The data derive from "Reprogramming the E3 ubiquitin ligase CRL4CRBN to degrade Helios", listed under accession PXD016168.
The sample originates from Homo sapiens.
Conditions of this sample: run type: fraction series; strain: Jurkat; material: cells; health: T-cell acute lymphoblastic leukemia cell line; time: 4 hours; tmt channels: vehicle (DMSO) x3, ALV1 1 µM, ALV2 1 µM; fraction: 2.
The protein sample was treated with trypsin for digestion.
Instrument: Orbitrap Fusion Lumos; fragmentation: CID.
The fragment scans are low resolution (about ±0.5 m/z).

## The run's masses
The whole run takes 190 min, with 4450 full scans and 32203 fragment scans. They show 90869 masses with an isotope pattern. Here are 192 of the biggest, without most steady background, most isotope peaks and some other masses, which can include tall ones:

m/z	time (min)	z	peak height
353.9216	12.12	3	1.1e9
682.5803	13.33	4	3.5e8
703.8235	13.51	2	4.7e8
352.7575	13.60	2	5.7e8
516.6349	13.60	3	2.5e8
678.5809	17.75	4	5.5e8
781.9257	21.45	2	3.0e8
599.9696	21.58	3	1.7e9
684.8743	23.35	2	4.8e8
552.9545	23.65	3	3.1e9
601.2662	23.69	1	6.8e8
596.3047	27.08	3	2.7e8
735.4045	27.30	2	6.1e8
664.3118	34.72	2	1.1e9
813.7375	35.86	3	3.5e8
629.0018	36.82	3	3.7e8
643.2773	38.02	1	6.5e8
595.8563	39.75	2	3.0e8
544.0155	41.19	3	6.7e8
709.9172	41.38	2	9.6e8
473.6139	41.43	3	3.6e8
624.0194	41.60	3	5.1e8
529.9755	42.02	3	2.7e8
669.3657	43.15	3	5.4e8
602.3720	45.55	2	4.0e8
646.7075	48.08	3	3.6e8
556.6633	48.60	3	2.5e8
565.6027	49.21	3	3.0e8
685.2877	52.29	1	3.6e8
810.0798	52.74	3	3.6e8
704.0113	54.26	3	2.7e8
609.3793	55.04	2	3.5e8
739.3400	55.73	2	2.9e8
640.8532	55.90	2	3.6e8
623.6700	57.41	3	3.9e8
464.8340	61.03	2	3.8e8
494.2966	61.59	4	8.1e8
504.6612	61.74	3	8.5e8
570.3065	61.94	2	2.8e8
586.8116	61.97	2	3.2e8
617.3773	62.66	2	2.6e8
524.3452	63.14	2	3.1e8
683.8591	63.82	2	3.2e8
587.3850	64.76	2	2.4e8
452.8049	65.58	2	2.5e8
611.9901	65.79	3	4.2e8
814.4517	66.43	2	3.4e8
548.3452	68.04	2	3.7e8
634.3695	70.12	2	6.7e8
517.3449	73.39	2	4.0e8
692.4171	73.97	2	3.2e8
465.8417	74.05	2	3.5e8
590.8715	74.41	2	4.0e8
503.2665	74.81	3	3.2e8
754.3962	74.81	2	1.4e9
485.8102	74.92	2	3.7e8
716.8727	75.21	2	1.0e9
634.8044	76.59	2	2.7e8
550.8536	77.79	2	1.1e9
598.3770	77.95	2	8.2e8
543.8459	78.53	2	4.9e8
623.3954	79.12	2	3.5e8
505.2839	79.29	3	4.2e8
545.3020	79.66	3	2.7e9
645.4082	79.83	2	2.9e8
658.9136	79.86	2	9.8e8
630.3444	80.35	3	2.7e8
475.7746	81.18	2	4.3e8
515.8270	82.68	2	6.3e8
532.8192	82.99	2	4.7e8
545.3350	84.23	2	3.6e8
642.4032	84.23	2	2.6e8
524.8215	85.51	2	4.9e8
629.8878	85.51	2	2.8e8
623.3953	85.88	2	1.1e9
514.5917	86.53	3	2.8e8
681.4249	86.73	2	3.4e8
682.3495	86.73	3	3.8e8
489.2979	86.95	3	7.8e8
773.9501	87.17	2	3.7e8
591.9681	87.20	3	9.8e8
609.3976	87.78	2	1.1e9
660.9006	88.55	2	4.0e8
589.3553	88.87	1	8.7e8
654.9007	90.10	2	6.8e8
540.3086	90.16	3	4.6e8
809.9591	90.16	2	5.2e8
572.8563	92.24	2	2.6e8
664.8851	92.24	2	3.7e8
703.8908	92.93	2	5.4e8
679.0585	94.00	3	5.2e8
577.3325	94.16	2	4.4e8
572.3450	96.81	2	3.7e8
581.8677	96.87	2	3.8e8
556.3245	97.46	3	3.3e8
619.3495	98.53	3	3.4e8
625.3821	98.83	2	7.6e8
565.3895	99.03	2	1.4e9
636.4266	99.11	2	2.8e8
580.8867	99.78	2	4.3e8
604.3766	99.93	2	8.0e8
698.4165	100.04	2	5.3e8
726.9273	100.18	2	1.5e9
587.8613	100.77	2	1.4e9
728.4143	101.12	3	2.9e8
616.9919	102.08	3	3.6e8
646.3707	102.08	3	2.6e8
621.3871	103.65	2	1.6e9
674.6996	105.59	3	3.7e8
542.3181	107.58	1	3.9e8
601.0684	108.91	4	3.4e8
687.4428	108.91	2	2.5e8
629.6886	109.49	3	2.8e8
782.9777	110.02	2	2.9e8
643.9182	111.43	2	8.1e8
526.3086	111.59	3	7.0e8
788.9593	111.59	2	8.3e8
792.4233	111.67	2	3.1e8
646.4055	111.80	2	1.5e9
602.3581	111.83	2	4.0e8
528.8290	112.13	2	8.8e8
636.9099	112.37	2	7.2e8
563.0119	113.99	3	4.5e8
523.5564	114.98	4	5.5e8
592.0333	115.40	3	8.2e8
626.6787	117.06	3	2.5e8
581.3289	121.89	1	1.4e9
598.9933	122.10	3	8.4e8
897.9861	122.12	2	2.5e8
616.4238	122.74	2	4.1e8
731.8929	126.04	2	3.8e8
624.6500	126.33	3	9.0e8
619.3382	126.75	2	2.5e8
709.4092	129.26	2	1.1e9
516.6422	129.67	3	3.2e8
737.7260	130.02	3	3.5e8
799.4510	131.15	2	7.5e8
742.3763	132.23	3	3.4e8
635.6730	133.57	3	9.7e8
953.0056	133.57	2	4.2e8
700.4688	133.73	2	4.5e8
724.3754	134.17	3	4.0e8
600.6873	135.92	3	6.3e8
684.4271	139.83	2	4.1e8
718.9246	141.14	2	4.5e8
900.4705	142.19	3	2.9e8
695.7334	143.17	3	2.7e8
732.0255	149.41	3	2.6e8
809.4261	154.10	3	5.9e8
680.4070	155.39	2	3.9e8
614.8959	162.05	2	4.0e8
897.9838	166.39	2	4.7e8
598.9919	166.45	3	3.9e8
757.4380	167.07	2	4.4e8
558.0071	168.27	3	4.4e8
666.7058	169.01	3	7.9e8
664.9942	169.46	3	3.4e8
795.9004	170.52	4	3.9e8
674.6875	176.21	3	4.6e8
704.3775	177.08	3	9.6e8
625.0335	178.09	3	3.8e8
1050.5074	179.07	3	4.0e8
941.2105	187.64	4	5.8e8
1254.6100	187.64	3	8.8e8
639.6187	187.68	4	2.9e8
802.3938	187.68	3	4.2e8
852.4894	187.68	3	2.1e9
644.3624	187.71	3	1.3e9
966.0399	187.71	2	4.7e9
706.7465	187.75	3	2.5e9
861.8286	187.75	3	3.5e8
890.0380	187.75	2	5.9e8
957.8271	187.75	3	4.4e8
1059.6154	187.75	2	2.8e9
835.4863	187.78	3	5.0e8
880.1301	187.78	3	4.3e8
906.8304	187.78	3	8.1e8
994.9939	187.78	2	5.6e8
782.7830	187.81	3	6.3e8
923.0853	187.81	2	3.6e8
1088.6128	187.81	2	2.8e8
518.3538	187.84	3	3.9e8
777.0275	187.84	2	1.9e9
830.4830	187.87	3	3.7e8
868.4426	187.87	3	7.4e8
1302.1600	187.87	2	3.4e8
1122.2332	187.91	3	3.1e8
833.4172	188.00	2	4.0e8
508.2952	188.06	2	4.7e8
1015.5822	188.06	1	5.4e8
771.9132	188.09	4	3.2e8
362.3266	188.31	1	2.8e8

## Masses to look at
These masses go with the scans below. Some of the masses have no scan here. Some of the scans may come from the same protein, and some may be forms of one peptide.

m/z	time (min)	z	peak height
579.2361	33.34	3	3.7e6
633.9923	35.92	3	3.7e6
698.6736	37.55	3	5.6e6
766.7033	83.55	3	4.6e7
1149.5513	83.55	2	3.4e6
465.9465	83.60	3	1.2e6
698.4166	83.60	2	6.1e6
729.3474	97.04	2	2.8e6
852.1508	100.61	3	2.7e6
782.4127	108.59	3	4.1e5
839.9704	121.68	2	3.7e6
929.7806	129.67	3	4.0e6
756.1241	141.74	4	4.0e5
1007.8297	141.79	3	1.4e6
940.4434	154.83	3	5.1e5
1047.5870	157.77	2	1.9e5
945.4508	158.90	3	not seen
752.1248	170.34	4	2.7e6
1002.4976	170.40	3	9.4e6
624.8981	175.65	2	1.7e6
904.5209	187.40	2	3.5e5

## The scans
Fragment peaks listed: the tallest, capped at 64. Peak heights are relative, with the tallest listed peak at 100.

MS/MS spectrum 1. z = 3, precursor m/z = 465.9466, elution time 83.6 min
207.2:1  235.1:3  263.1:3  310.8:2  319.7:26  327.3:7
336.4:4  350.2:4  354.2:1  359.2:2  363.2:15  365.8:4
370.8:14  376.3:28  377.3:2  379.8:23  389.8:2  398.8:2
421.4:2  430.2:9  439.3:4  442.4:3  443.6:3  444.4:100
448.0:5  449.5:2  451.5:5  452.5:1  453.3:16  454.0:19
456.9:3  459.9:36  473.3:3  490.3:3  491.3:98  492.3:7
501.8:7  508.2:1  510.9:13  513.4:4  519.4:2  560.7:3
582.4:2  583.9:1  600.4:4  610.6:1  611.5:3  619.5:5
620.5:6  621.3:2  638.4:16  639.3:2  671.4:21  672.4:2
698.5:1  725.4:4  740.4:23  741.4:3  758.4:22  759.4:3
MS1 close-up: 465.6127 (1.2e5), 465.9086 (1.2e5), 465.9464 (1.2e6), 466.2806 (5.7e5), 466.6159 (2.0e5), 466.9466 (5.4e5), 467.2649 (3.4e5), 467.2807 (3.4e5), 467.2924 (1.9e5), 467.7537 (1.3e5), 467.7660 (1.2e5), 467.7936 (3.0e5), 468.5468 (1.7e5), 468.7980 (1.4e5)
Best match: [TMT6plex]-IVASASFDK[TMT6plex]
P(correct): 99%
Protein: Notchless protein homolog 1 (NLE1, Q9NVX2)
Labelled peaks: y3^2+ 319.7, y4^2+ 363.2, b6-H2O^2+ 370.8, y1 376.3, y1 iso1 377.3, b6^2+ 379.8, b7-H2O^2+ 444.4, b7^2+ 453.3, p-H2O^3+ 459.9, y2-H2O 473.3, y2 491.3, y2 iso1 492.3, b8^2+ 510.9, b3 513.4, b4-H2O 582.4, b4 600.4, y3 638.4, y3 iso1 639.3, b5 671.4, b5 iso1 672.4, y4 725.4, b6-H2O 740.4, b6-H2O iso1 741.4, b6 758.4, b6 iso1 759.4

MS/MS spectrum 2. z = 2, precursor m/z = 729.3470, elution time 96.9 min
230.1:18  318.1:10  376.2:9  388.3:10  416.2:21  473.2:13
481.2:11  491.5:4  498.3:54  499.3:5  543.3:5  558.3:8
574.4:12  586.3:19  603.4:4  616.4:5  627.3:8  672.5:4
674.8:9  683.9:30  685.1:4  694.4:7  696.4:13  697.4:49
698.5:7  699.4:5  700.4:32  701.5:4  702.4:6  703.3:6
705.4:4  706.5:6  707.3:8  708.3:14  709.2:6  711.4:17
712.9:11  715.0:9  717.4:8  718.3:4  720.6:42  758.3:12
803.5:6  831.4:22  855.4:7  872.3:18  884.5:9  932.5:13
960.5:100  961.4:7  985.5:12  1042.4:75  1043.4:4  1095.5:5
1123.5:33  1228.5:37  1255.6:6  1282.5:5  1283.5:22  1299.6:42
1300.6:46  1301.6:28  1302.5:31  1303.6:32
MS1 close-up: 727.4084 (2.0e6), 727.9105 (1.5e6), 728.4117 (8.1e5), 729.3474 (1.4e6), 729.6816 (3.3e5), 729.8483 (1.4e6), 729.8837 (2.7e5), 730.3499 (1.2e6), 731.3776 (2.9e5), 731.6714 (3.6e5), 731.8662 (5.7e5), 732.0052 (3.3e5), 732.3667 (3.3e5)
Best match: [TMT6plex]-WGLNMEYC[Carbamidomethyl]R
P(correct): 99%
Protein: 52 kDa repressor of the inhibitor of the protein kinase (THAP12, O43422)
Labelled peaks: y2-NH3 318.1, a1 388.3, b1 416.2, b2 473.2, y3-NH3 481.2, y3 498.3, y3 iso1 499.3, a3 558.3, b3 586.3, y4 627.3, b4 700.4, b4 iso1 701.5, p-H2O^2+ 720.6, y5 758.3, a5 803.5, b5 831.4, y6-NH3 855.4, y6 872.3, a6 932.5, b6 960.5, b6 iso1 961.4, y7 985.5, y8 1042.4, y8 iso1 1043.4, a7 1095.5, b7 1123.5, a8 1255.6, b8 1283.5

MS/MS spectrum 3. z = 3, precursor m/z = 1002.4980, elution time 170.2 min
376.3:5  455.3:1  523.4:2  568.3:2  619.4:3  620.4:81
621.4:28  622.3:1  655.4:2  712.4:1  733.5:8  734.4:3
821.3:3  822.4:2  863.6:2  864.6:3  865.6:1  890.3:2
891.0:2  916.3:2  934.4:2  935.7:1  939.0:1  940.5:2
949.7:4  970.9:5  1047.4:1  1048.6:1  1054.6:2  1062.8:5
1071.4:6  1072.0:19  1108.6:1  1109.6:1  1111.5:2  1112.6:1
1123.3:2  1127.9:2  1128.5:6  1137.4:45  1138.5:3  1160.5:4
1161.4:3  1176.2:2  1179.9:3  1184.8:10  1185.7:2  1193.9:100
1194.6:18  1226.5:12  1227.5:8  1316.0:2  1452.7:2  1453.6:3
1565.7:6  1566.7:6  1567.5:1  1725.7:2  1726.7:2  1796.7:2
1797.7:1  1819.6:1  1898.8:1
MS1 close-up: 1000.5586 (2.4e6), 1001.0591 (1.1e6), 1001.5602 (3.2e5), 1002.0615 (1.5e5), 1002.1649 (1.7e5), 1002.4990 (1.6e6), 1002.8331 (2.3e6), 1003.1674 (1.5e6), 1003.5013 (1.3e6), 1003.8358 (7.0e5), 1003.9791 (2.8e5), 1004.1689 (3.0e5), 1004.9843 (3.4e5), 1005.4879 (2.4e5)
Best match: [TMT6plex]-PQLSGGGGGGGGDPELC[Carbamidomethyl]ATDEMIPFK[TMT6plex]
P(correct): 99%
Protein: Lymphoid enhancer-binding factor 1 (LEF1, Q9UJU2)
Labelled peaks: y1 376.3, b2 455.3, y2 523.4, b3 568.3, y3 620.4, y3 iso1 621.4, b4 655.4, b5 712.4, y4 733.5, y4 iso1 734.4, y5 864.6, y5 iso1 865.6, b9 940.5, b19^2+ 949.7, b11 1054.6, b21^2+ 1072.0, y7 1108.6, y7 iso1 1109.6, b12 1111.5, b12 iso1 1112.6, b22^2+ 1137.4, b23-H2O^2+ 1184.8, b23^2+ 1193.9, b13 1226.5, b13 iso1 1227.5, b15 1452.7, b15 iso1 1453.6, b16 1565.7, b16 iso1 1566.7, b17 1725.7, b17 iso1 1726.7

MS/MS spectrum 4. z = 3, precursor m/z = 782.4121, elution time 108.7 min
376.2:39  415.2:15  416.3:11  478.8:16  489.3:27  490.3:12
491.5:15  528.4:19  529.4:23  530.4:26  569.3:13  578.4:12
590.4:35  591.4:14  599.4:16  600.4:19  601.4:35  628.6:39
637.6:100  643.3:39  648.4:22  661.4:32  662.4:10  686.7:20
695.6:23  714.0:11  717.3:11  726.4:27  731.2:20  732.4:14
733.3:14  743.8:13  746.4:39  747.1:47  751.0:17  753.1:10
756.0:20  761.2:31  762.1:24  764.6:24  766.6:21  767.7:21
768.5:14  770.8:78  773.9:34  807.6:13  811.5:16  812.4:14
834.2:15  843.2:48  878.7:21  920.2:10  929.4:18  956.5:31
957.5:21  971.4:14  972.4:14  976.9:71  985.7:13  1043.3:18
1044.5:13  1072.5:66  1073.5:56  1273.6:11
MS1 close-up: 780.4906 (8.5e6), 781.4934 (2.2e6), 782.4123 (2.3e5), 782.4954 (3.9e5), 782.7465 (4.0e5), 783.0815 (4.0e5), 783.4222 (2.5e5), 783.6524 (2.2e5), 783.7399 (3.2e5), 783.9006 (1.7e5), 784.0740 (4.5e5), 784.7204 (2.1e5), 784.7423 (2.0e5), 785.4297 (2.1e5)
Best match: [TMT6plex]-AYLAYC[Carbamidomethyl]TPGSDGQAATLK[TMT6plex]
P(correct): 99%
Protein: Protein mono-ADP-ribosyltransferase PARP12 (PARP12, Q9H0J9)
Labelled peaks: y1 376.2, y2 489.3, y2 iso1 490.3, y3 590.4, y3 iso1 591.4, y11^2+ 637.6, b4 or b10-H2O^2+ 648.4, y4 661.4, y4 iso1 662.4, y5 732.4, b12^2+ 743.8, b13^2+ 807.6, b5 811.5, b14^2+ 843.2, b16^2+ 929.4, b6 971.4, b17^2+ 985.7, b7 1072.5, b7 iso1 1073.5, y11 1273.6

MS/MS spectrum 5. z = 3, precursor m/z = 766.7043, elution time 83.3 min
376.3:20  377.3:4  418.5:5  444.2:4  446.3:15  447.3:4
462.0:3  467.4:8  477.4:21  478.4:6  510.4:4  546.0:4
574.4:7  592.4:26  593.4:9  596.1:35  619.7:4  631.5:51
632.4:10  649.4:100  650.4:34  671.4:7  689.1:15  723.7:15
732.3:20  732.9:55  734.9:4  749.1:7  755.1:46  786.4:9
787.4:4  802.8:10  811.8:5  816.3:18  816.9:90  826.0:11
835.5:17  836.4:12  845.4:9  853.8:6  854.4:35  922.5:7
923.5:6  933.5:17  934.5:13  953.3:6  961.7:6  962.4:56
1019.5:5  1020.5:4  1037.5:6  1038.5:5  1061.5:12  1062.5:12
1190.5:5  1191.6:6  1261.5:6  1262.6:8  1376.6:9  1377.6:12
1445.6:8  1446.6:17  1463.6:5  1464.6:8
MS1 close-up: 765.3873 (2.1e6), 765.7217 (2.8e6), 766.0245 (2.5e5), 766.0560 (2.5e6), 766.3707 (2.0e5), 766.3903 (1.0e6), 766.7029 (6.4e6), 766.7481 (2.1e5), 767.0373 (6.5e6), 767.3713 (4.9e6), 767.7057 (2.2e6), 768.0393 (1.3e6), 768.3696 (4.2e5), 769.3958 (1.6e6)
Best match: [TMT6plex]-SEPQDFQEADSWGDTK[TMT6plex]
P(correct): 99%
Protein: Microtubule-associated protein 1A (MAP1A, P78559)
Labelled peaks: y1 376.3, y1 iso1 377.3, b2 446.3, b2 iso1 447.3, y2 477.4, y2 iso1 478.4, y3-H2O 574.4, y3 592.4, y3 iso1 593.4, b8^2+ 596.1, b9^2+ 631.5, y4 649.4, y4 iso1 650.4, b4 671.4, b10^2+ 689.1, b11^2+ 732.3, b5 786.4, b5 iso1 787.4, b12-H2O^2+ 816.3, y5 835.5, y5 iso1 836.4, y6 922.5, b6 933.5, b15^2+ 962.4, y7-H2O 1019.5, y7 1037.5, y7 iso1 1038.5, b7 1061.5, b8 1190.5, b9 1261.5, b10 1376.6, b11-H2O 1445.6, b11-NH3 1446.6, b11 1463.6

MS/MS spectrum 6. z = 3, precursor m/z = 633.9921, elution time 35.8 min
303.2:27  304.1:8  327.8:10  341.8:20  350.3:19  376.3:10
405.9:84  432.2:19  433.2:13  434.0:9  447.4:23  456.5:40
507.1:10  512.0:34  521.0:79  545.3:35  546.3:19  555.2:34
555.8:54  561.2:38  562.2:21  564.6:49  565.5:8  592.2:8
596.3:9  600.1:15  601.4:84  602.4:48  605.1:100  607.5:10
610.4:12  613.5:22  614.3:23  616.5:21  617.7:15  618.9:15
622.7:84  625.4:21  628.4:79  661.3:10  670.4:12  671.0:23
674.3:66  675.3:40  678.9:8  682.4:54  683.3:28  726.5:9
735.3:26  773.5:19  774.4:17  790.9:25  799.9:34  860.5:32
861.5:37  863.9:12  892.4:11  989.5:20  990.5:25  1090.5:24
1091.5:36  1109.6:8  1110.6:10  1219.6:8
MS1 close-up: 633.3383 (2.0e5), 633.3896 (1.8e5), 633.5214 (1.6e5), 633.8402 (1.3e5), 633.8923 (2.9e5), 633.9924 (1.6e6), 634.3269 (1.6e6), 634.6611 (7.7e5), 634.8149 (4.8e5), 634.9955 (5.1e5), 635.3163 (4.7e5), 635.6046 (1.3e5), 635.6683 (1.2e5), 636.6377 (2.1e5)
Best match: [TMT6plex]-DSLHQTESVLEEQR
P(correct): 99%
Protein: ATR-interacting protein (ATRIP, Q8WXE1)
Labelled peaks: y2 303.2, b4^2+ 341.8, b5^2+ 405.9, y3 or b2 432.2, b6^2+ 456.5, b7^2+ 521.0, b3 545.3, y4 561.2, b8^2+ 564.6, b9^2+ 614.3, b10-H2O^2+ 661.3, b10^2+ 670.4, y5 674.3, b4 682.4, b4 iso1 683.3, y12^2+ or b11^2+ 735.3, y6 773.5, y7 860.5, y8 989.5, y9 1090.5, b8-H2O 1109.6

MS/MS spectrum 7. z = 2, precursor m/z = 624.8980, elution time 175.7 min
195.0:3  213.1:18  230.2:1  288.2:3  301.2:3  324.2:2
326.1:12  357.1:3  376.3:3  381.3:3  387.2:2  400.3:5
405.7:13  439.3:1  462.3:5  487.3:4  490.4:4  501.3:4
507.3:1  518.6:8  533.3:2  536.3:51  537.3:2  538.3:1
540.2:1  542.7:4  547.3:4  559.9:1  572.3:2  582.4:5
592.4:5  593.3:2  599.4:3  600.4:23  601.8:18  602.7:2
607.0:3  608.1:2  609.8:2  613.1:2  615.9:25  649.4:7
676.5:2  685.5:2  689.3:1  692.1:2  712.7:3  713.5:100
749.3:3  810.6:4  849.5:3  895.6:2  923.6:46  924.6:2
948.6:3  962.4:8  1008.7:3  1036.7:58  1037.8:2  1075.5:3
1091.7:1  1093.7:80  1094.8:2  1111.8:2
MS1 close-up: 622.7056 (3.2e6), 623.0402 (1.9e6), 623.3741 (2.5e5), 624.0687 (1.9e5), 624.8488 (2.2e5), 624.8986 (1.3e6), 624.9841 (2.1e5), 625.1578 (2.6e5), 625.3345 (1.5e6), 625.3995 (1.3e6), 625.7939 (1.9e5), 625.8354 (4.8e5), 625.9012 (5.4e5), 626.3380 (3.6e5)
Best match: [TMT6plex]-AVSILPLLGH
P(correct): 99%
Protein: WW domain-binding protein 11 (WBP11, Q9Y2W2)
Labelled peaks: y2-H2O 195.0, y2 213.1, b1 301.2, y3 326.1, b2 400.3, b3 487.3, y5 536.3, y5 iso1 537.3, b4-H2O 582.4, b4 600.4, p-H2O^2+ 615.9, y6 649.4, a5 685.5, b5 713.5, b6 810.6, y8 849.5, a7 895.6, b7 923.6, b7 iso1 924.6, y9 948.6, a8 1008.7, b8 1036.7, b8 iso1 1037.8, b9 1093.7, b9 iso1 1094.8

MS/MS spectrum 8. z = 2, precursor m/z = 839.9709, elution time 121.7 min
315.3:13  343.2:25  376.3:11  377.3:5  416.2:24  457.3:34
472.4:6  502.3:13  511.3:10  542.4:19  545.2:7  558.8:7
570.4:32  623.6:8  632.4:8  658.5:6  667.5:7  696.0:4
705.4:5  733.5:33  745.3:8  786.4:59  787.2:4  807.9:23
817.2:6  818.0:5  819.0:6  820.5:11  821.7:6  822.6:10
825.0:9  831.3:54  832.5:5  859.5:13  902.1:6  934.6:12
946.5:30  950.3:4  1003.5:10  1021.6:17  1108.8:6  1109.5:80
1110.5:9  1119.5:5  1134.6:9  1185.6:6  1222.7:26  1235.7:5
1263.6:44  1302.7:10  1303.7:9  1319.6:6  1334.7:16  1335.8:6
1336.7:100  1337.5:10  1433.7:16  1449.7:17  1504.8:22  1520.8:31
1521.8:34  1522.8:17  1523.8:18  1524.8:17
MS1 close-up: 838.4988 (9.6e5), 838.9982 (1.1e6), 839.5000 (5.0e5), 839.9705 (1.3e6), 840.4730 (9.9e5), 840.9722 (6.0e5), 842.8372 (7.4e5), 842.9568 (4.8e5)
Best match: [TMT6plex]-INIYSNSLEAVAR
P(correct): 99%
Protein: Phospholipid-transporting ATPase IG (ATP11C, Q8NB49)
Labelled peaks: a1 315.3, b1 343.2, y4 416.2, b2 457.3, a3 542.4, y5 545.2, b3 570.4, y6 658.5, a4 705.4, b4 733.5, y7 745.3, b5 820.5, p-H2O^2+ 831.3, y8 859.5, b6 934.6, y9 946.5, b7-H2O 1003.5, b7 1021.6, y10 1109.5, y10 iso1 1110.5, b8 1134.6, y11 1222.7, a9 1235.7, b9 1263.6, y12-NH3 1319.6, b10 1334.7, b10 iso1 1335.8, y12 1336.7, y12 iso1 1337.5, b11 1433.7, b12 1504.8

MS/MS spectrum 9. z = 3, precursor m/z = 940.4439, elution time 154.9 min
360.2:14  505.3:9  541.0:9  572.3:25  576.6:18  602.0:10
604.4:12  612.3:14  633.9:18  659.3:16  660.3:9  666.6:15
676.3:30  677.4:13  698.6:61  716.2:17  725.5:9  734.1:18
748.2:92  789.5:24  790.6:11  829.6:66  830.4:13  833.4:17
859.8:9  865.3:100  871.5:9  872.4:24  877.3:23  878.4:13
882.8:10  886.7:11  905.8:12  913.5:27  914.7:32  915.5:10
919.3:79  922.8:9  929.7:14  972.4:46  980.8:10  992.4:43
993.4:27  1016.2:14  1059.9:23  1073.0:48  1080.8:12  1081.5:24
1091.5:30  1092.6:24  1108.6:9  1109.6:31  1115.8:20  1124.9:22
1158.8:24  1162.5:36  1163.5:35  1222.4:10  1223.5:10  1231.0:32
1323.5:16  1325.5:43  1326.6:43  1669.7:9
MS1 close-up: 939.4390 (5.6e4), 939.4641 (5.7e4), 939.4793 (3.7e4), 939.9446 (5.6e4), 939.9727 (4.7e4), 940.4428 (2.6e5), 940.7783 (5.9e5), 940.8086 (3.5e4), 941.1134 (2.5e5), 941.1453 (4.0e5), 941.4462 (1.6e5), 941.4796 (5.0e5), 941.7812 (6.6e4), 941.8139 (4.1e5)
Best match: [TMT6plex]-LAM[Oxidation]DLPGHADEVYAVDW[Dioxidation]SPDGQR
P(correct): 90%
Protein: Notchless protein homolog 1 (NLE1, Q9NVX2)
Labelled peaks: y3 360.2, b8^2+ 541.0, y5 572.3, b9^2+ 576.6, b10^2+ 633.9, y6 659.3, b4 676.3, b4 iso1 677.4, b11^2+ 698.6, b12^2+ 748.2, b5 789.5, b5 iso1 790.6, b13^2+ 829.6, b14^2+ 865.3, y7 877.3, y7 iso1 878.4, b15^2+ 914.7, b16^2+ 972.4, y8 992.4, y8 iso1 993.4, y18^2+ 1016.2, b17^2+ 1081.5, y9 1091.5, y9 iso1 1092.6, b18^2+ 1124.9, y10 1162.5, b20^2+ 1231.0, b22^2+ 1323.5, y11 1325.5, y11 iso1 1326.6

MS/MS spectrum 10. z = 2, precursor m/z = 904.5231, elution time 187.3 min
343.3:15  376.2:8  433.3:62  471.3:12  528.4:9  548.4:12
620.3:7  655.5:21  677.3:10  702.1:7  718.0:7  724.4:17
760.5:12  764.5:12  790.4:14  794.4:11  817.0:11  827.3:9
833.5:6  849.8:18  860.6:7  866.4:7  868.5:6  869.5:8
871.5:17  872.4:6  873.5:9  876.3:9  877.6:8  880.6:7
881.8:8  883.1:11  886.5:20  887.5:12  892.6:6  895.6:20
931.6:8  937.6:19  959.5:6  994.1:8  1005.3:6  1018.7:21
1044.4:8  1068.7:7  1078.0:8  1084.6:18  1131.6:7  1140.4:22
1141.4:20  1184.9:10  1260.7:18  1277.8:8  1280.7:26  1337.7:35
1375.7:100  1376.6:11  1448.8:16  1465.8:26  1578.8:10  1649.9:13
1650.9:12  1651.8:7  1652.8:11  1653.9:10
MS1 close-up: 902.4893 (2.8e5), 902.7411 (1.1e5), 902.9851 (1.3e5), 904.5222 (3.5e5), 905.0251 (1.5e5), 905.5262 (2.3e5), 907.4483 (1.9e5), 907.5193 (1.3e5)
Best match: [TMT6plex]-IQGPVFFLEDGK[TMT6plex]
P(correct): 99%
Protein: WD repeat-containing protein 17 (WDR17, Q8IZU2)
Labelled peaks: b1 343.3, y1 376.2, y2 433.3, b2 471.3, b3 528.4, y3 548.4, y4 677.3, b5 724.4, y5 790.4, b6 871.5, b6 iso1 872.4, p-H2O^2+ 895.6, y6 937.6, b7 1018.7, y7 1084.6, b8 1131.6, b9 1260.7, y9 1280.7, y10 1337.7, b10 1375.7, b10 iso1 1376.6, y11-NH3 1448.8, y11 1465.8

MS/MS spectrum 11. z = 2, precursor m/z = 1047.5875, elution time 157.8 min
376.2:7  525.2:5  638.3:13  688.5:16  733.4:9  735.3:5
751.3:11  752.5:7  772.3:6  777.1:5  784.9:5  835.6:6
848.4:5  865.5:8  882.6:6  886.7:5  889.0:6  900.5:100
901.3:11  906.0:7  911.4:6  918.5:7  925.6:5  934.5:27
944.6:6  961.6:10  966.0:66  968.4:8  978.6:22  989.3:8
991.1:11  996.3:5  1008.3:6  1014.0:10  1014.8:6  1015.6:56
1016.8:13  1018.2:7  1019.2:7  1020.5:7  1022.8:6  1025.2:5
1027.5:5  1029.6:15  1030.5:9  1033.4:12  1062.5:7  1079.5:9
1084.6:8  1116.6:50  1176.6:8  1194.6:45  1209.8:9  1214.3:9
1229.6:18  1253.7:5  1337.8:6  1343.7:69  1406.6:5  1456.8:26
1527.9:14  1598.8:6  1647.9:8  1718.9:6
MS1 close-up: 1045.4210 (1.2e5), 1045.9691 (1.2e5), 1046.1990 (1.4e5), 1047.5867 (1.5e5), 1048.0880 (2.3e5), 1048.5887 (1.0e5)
Best match: LLGPDAAINLTDPDGALAK[TMT6plex]
P(correct): 99%
Protein: Dynactin subunit 2 (DCTN2, Q13561)
Labelled peaks: y1 376.2, b7 638.3, y5 688.5, b8-H2O 733.4, b8 751.3, b9-NH3 848.4, b9 865.5, y7-H2O 882.6, y7 900.5, y7 iso1 901.3, y16^2+ 906.0, y17-H2O^2+ 925.6, y17^2+ 934.5, b10-NH3 961.6, b10 978.6, y18^2+ 991.1, y8 1015.6, b11-NH3 1062.5, b11 1079.5, y9 1116.6, b12-H2O 1176.6, b12 1194.6, y10 1229.6, y11 1343.7, y12 1456.8, y13 1527.9, y14 1598.8, b17 1647.9, b18 1718.9

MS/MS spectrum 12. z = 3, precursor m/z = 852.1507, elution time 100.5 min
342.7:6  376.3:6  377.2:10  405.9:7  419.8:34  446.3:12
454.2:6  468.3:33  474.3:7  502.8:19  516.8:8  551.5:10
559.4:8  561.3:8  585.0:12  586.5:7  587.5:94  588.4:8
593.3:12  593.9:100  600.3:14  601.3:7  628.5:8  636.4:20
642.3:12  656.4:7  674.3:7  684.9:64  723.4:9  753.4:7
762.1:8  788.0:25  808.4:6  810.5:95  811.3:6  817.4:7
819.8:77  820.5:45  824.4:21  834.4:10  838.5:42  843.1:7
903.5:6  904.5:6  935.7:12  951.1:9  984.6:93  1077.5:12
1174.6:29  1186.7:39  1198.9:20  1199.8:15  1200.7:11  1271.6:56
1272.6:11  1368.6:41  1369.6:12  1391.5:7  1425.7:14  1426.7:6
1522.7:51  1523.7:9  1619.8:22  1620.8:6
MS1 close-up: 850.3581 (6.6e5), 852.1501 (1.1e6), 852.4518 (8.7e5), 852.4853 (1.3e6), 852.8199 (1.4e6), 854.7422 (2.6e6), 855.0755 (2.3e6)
Best match: [TMT6plex]-K[TMT6plex]PPGPPPGPPPPQVVQMYGR
P(correct): 99%
Protein: WW domain-binding protein 11 (WBP11, Q9Y2W2)
Labelled peaks: b2^2+ 342.7, y3-H2O or y6^2+ 377.2, b4^2+ 419.8, b5^2+ 468.3, b6^2+ 516.8, a1 559.4, b8-H2O^2+ 585.0, b1 or y10^2+ 587.5, b8^2+ 593.9, y11^2+ 636.4, b9^2+ 642.3, a2 656.4, y12^2+ 684.9, y14^2+ 762.1, b12^2+ 788.0, y15^2+ 810.5, b4-H2O 820.5, y7-H2O 834.4, b4 838.5, b13-H2O^2+ 843.1, b5 or y18^2+ 935.7, b15^2+ 951.1, y19^2+ 984.6, y9 1077.5, y10 1174.6, b8 1186.7, y11 1271.6, y11 iso1 1272.6, y12 1368.6, y12 iso1 1369.6, y13 1425.7, y13 iso1 1426.7, y14 1522.7, y14 iso1 1523.7, y15 1619.8, y15 iso1 1620.8

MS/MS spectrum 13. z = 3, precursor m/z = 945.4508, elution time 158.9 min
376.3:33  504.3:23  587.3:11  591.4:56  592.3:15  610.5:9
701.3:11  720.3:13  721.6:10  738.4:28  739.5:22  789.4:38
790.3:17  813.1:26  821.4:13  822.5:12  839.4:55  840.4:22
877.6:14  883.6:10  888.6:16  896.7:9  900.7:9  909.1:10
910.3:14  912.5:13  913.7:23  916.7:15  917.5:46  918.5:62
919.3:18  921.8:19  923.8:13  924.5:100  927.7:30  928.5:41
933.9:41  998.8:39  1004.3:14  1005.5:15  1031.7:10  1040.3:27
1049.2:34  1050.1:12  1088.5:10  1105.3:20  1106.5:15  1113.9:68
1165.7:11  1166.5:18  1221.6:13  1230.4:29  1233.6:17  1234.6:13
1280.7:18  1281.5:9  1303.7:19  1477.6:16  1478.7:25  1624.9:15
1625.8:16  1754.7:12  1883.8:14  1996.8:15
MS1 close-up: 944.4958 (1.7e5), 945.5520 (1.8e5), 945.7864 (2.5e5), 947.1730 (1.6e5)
Best match: [TMT6plex]-WC[Carbamidomethyl]NVQSTQDEFEELTM[Oxidation]SQK[TMT6plex]
P(correct): 99%
Protein: Deoxycytidine kinase (DCK, P27707)
Labelled peaks: y1 376.3, y2 504.3, y3 591.4, y3 iso1 592.3, y4-H2O 720.3, y4 738.4, b4 789.4, b4 iso1 790.3, b11^2+ 813.1, y5-H2O 821.4, y5 839.4, y5 iso1 840.4, b12^2+ 877.6, b5 917.5, b14^2+ 998.8, b15^2+ 1049.2, b7-NH3 1088.5, b16-H2O^2+ or b16-NH3^2+ 1113.9, b17^2+ 1166.5, b18^2+ 1230.4, b8 1233.6, b8 iso1 1234.6, b10 1477.6

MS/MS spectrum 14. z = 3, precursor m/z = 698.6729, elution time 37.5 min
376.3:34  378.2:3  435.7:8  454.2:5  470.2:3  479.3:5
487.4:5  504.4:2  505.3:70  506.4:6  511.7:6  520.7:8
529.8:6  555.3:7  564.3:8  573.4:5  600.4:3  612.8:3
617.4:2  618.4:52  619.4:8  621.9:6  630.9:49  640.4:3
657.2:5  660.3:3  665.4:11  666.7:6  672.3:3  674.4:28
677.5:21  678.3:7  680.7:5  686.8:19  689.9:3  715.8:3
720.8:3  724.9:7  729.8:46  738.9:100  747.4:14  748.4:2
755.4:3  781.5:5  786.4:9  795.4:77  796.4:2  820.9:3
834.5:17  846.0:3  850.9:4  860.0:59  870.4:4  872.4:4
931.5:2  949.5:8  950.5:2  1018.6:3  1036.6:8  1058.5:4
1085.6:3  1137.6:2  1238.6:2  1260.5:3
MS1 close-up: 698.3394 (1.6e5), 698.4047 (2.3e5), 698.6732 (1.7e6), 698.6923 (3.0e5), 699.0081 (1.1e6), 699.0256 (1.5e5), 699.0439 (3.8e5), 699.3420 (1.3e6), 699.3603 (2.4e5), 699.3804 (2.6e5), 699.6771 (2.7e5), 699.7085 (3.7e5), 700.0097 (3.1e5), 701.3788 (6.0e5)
Best match: [TMT6plex]-SHWDDSTSDSELEK[TMT6plex]
P(correct): 99%
Protein: Microtubule-associated protein 1A (MAP1A, P78559)
Labelled peaks: y1 376.3, b4^2+ 378.2, b5^2+ 435.7, b2 454.2, y2-H2O 487.4, y2 505.3, y2 iso1 506.4, b7^2+ 529.8, b8-H2O^2+ 564.3, b8^2+ 573.4, y3-H2O 600.4, y9^2+ 612.8, y3 618.4, y3 iso1 619.4, b9^2+ 630.9, b3 640.4, b10-H2O^2+ 665.4, b10^2+ 674.4, b11-H2O^2+ 729.8, b11^2+ 738.9, y4 747.4, y4 iso1 748.4, b4 755.4, b12-H2O^2+ 786.4, b12^2+ 795.4, y12^2+ 820.9, y5 834.5, b13^2+ 860.0, b5 870.4, y6-H2O 931.5, y6 949.5, y6 iso1 950.5, y7-H2O 1018.6, y7 1036.6, b7 1058.5, y8 1137.6, b9 1260.5

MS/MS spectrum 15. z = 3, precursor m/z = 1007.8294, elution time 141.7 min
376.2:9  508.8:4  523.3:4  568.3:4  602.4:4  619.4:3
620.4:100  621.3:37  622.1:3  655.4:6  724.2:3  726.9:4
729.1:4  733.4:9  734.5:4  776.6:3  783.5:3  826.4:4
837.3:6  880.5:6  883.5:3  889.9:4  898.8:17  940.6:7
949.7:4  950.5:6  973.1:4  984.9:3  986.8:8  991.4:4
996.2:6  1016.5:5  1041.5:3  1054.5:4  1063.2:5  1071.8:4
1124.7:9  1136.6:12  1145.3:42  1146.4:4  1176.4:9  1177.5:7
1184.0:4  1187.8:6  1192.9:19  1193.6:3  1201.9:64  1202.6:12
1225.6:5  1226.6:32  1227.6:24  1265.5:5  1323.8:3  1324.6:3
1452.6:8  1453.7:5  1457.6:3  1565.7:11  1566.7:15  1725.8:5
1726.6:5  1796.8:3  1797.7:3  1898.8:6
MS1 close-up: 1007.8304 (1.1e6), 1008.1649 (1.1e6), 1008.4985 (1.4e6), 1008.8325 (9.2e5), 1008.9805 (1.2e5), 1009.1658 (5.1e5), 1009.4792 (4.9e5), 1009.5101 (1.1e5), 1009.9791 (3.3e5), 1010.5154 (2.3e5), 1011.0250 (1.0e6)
Compared with scan 3, the neutral mass is about 15.99 Da heavier. The peaks in common include scan 3's b13, b15, b16, b17, y1, y2, y3 and y4. Moved by the same mass, divided by the ion's charge: that scan's b22^2+ to 1145.3, b23^2+ to 1201.9, y5 to 880.5, y7 to 1124.7.
Best match: [TMT6plex]-PQLSGGGGGGGGDPELC[Carbamidomethyl]ATDEM[Oxidation]IPFK[TMT6plex]
P(correct): 99%
Protein: Lymphoid enhancer-binding factor 1 (LEF1, Q9UJU2)
Labelled peaks: y1 376.2, y2 523.3, b3 568.3, y3-H2O 602.4, y3 620.4, y3 iso1 621.3, b4 655.4, b15^2+ 726.9, y4 733.4, y4 iso1 734.5, b16^2+ 783.5, b7 826.4, y5 880.5, b8 883.5, y13^2+ or b18^2+ 898.8, y17^2+ 1041.5, b11 1054.5, y7 1124.7, b22^2+ 1145.3, y22^2+ 1184.0, b23^2+ 1201.9, y8 1225.6, b13 1226.6, b15 1452.6, b15 iso1 1453.7, b16 1565.7, b17 1725.8, b17 iso1 1726.6, b18 1796.8, b18 iso1 1797.7

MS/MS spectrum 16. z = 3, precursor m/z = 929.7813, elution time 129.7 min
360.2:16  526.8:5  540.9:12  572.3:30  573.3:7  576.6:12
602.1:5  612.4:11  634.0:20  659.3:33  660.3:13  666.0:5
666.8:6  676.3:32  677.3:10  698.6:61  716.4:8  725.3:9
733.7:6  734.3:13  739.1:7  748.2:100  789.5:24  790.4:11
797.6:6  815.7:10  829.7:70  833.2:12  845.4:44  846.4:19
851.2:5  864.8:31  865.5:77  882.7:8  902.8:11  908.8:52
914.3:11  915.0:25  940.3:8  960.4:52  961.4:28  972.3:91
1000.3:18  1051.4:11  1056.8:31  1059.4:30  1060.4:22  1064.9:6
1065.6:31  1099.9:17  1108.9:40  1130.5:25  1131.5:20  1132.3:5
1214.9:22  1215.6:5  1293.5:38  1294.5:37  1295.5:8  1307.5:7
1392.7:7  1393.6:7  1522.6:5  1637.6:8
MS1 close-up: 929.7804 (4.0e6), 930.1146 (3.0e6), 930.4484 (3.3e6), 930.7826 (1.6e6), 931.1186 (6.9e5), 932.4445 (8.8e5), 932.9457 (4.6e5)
Compared with scan 9, the neutral mass is about 31.99 Da lighter. Shared peaks include scan 9's b11^2+, b12^2+, b13^2+, b14^2+, b16^2+, y3, y5 and y6. Moved by the same mass, divided by the ion's charge: that scan's b18^2+ to 1108.9, b22^2+ to 1307.5, y7 to 845.4, y8 to 960.4, y9 to 1059.4.
Best match: [TMT6plex]-LAM[Oxidation]DLPGHADEVYAVDWSPDGQR
P(correct): 99%
Protein: Notchless protein homolog 1 (NLE1, Q9NVX2)
Labelled peaks: y3 360.2, b8^2+ 540.9, y5 572.3, y5 iso1 573.3, b9^2+ 576.6, b10^2+ 634.0, y6 659.3, y6 iso1 660.3, b4 676.3, b4 iso1 677.3, b11^2+ 698.6, b12-H2O^2+ 739.1, b12^2+ 748.2, b5 789.5, b5 iso1 790.4, y22^3+ 815.7, b13^2+ 829.7, y7 845.4, y7 iso1 846.4, b14^2+ 864.8, y8 960.4, y8 iso1 961.4, b16^2+ 972.3, y18^2+ 1000.3, y19^2+ 1056.8, y9 1059.4, y9 iso1 1060.4, b17^2+ 1064.9, b18^2+ 1108.9, y10 1130.5, y10 iso1 1131.5, y11 1293.5, y11 iso1 1294.5, b22^2+ 1307.5, y12 1392.7, y12 iso1 1393.6

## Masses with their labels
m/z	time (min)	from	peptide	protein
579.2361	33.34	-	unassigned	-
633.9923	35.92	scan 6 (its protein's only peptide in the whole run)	[TMT6plex]-DSLHQTESVLEEQR	ATRIP (rests on one peptide)
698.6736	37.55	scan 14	[TMT6plex]-SHWDDSTSDSELEK[TMT6plex]	MAP1A
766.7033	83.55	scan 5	[TMT6plex]-SEPQDFQEADSWGDTK[TMT6plex]	MAP1A
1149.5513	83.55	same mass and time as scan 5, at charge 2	[TMT6plex]-SEPQDFQEADSWGDTK[TMT6plex]	MAP1A
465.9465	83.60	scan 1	[TMT6plex]-IVASASFDK[TMT6plex]	NLE1
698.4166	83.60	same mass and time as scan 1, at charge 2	[TMT6plex]-IVASASFDK[TMT6plex]	NLE1
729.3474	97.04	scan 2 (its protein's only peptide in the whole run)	[TMT6plex]-WGLNMEYC[Carbamidomethyl]R	THAP12 (rests on one peptide)
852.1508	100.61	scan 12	[TMT6plex]-K[TMT6plex]PPGPPPGPPPPQVVQMYGR	WBP11
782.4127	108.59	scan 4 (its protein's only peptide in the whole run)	[TMT6plex]-AYLAYC[Carbamidomethyl]TPGSDGQAATLK[TMT6plex]	PARP12 (rests on one peptide)
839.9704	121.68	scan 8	[TMT6plex]-INIYSNSLEAVAR	ATP11C
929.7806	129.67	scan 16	[TMT6plex]-LAM[Oxidation]DLPGHADEVYAVDWSPDGQR	NLE1
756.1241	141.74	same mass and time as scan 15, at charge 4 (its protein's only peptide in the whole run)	[TMT6plex]-PQLSGGGGGGGGDPELC[Carbamidomethyl]ATDEM[Oxidation]IPFK[TMT6plex]	LEF1 (rests on one peptide)
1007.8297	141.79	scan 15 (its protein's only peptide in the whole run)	[TMT6plex]-PQLSGGGGGGGGDPELC[Carbamidomethyl]ATDEM[Oxidation]IPFK[TMT6plex]	LEF1 (rests on one peptide)
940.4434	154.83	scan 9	[TMT6plex]-LAM[Oxidation]DLPGHADEVYAVDW[Dioxidation]SPDGQR	NLE1
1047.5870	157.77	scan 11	LLGPDAAINLTDPDGALAK[TMT6plex]	DCTN2
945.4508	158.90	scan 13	[TMT6plex]-WC[Carbamidomethyl]NVQSTQDEFEELTM[Oxidation]SQK[TMT6plex]	DCK
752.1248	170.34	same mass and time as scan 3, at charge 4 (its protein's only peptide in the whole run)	[TMT6plex]-PQLSGGGGGGGGDPELC[Carbamidomethyl]ATDEMIPFK[TMT6plex]	LEF1 (rests on one peptide)
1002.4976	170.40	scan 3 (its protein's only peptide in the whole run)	[TMT6plex]-PQLSGGGGGGGGDPELC[Carbamidomethyl]ATDEMIPFK[TMT6plex]	LEF1 (rests on one peptide)
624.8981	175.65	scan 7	[TMT6plex]-AVSILPLLGH	WBP11
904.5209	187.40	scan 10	[TMT6plex]-IQGPVFFLEDGK[TMT6plex]	WDR17

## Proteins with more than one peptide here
- Scans 1, 9 and 16: 2 peptides of Notchless protein homolog 1 (NLE1, Q9NVX2). These scans cover residues 386-394 and 448-470 of its 485 residues.
- Scans 5 and 14: 2 peptides of Microtubule-associated protein 1A (MAP1A, P78559). These scans cover residues 1019-1034 and 2099-2112 of its 2803 residues.
- Scans 7 and 12: 2 peptides of WW domain-binding protein 11 (WBP11, Q9Y2W2). These scans cover residues 179-188 and 198-217 of its 641 residues.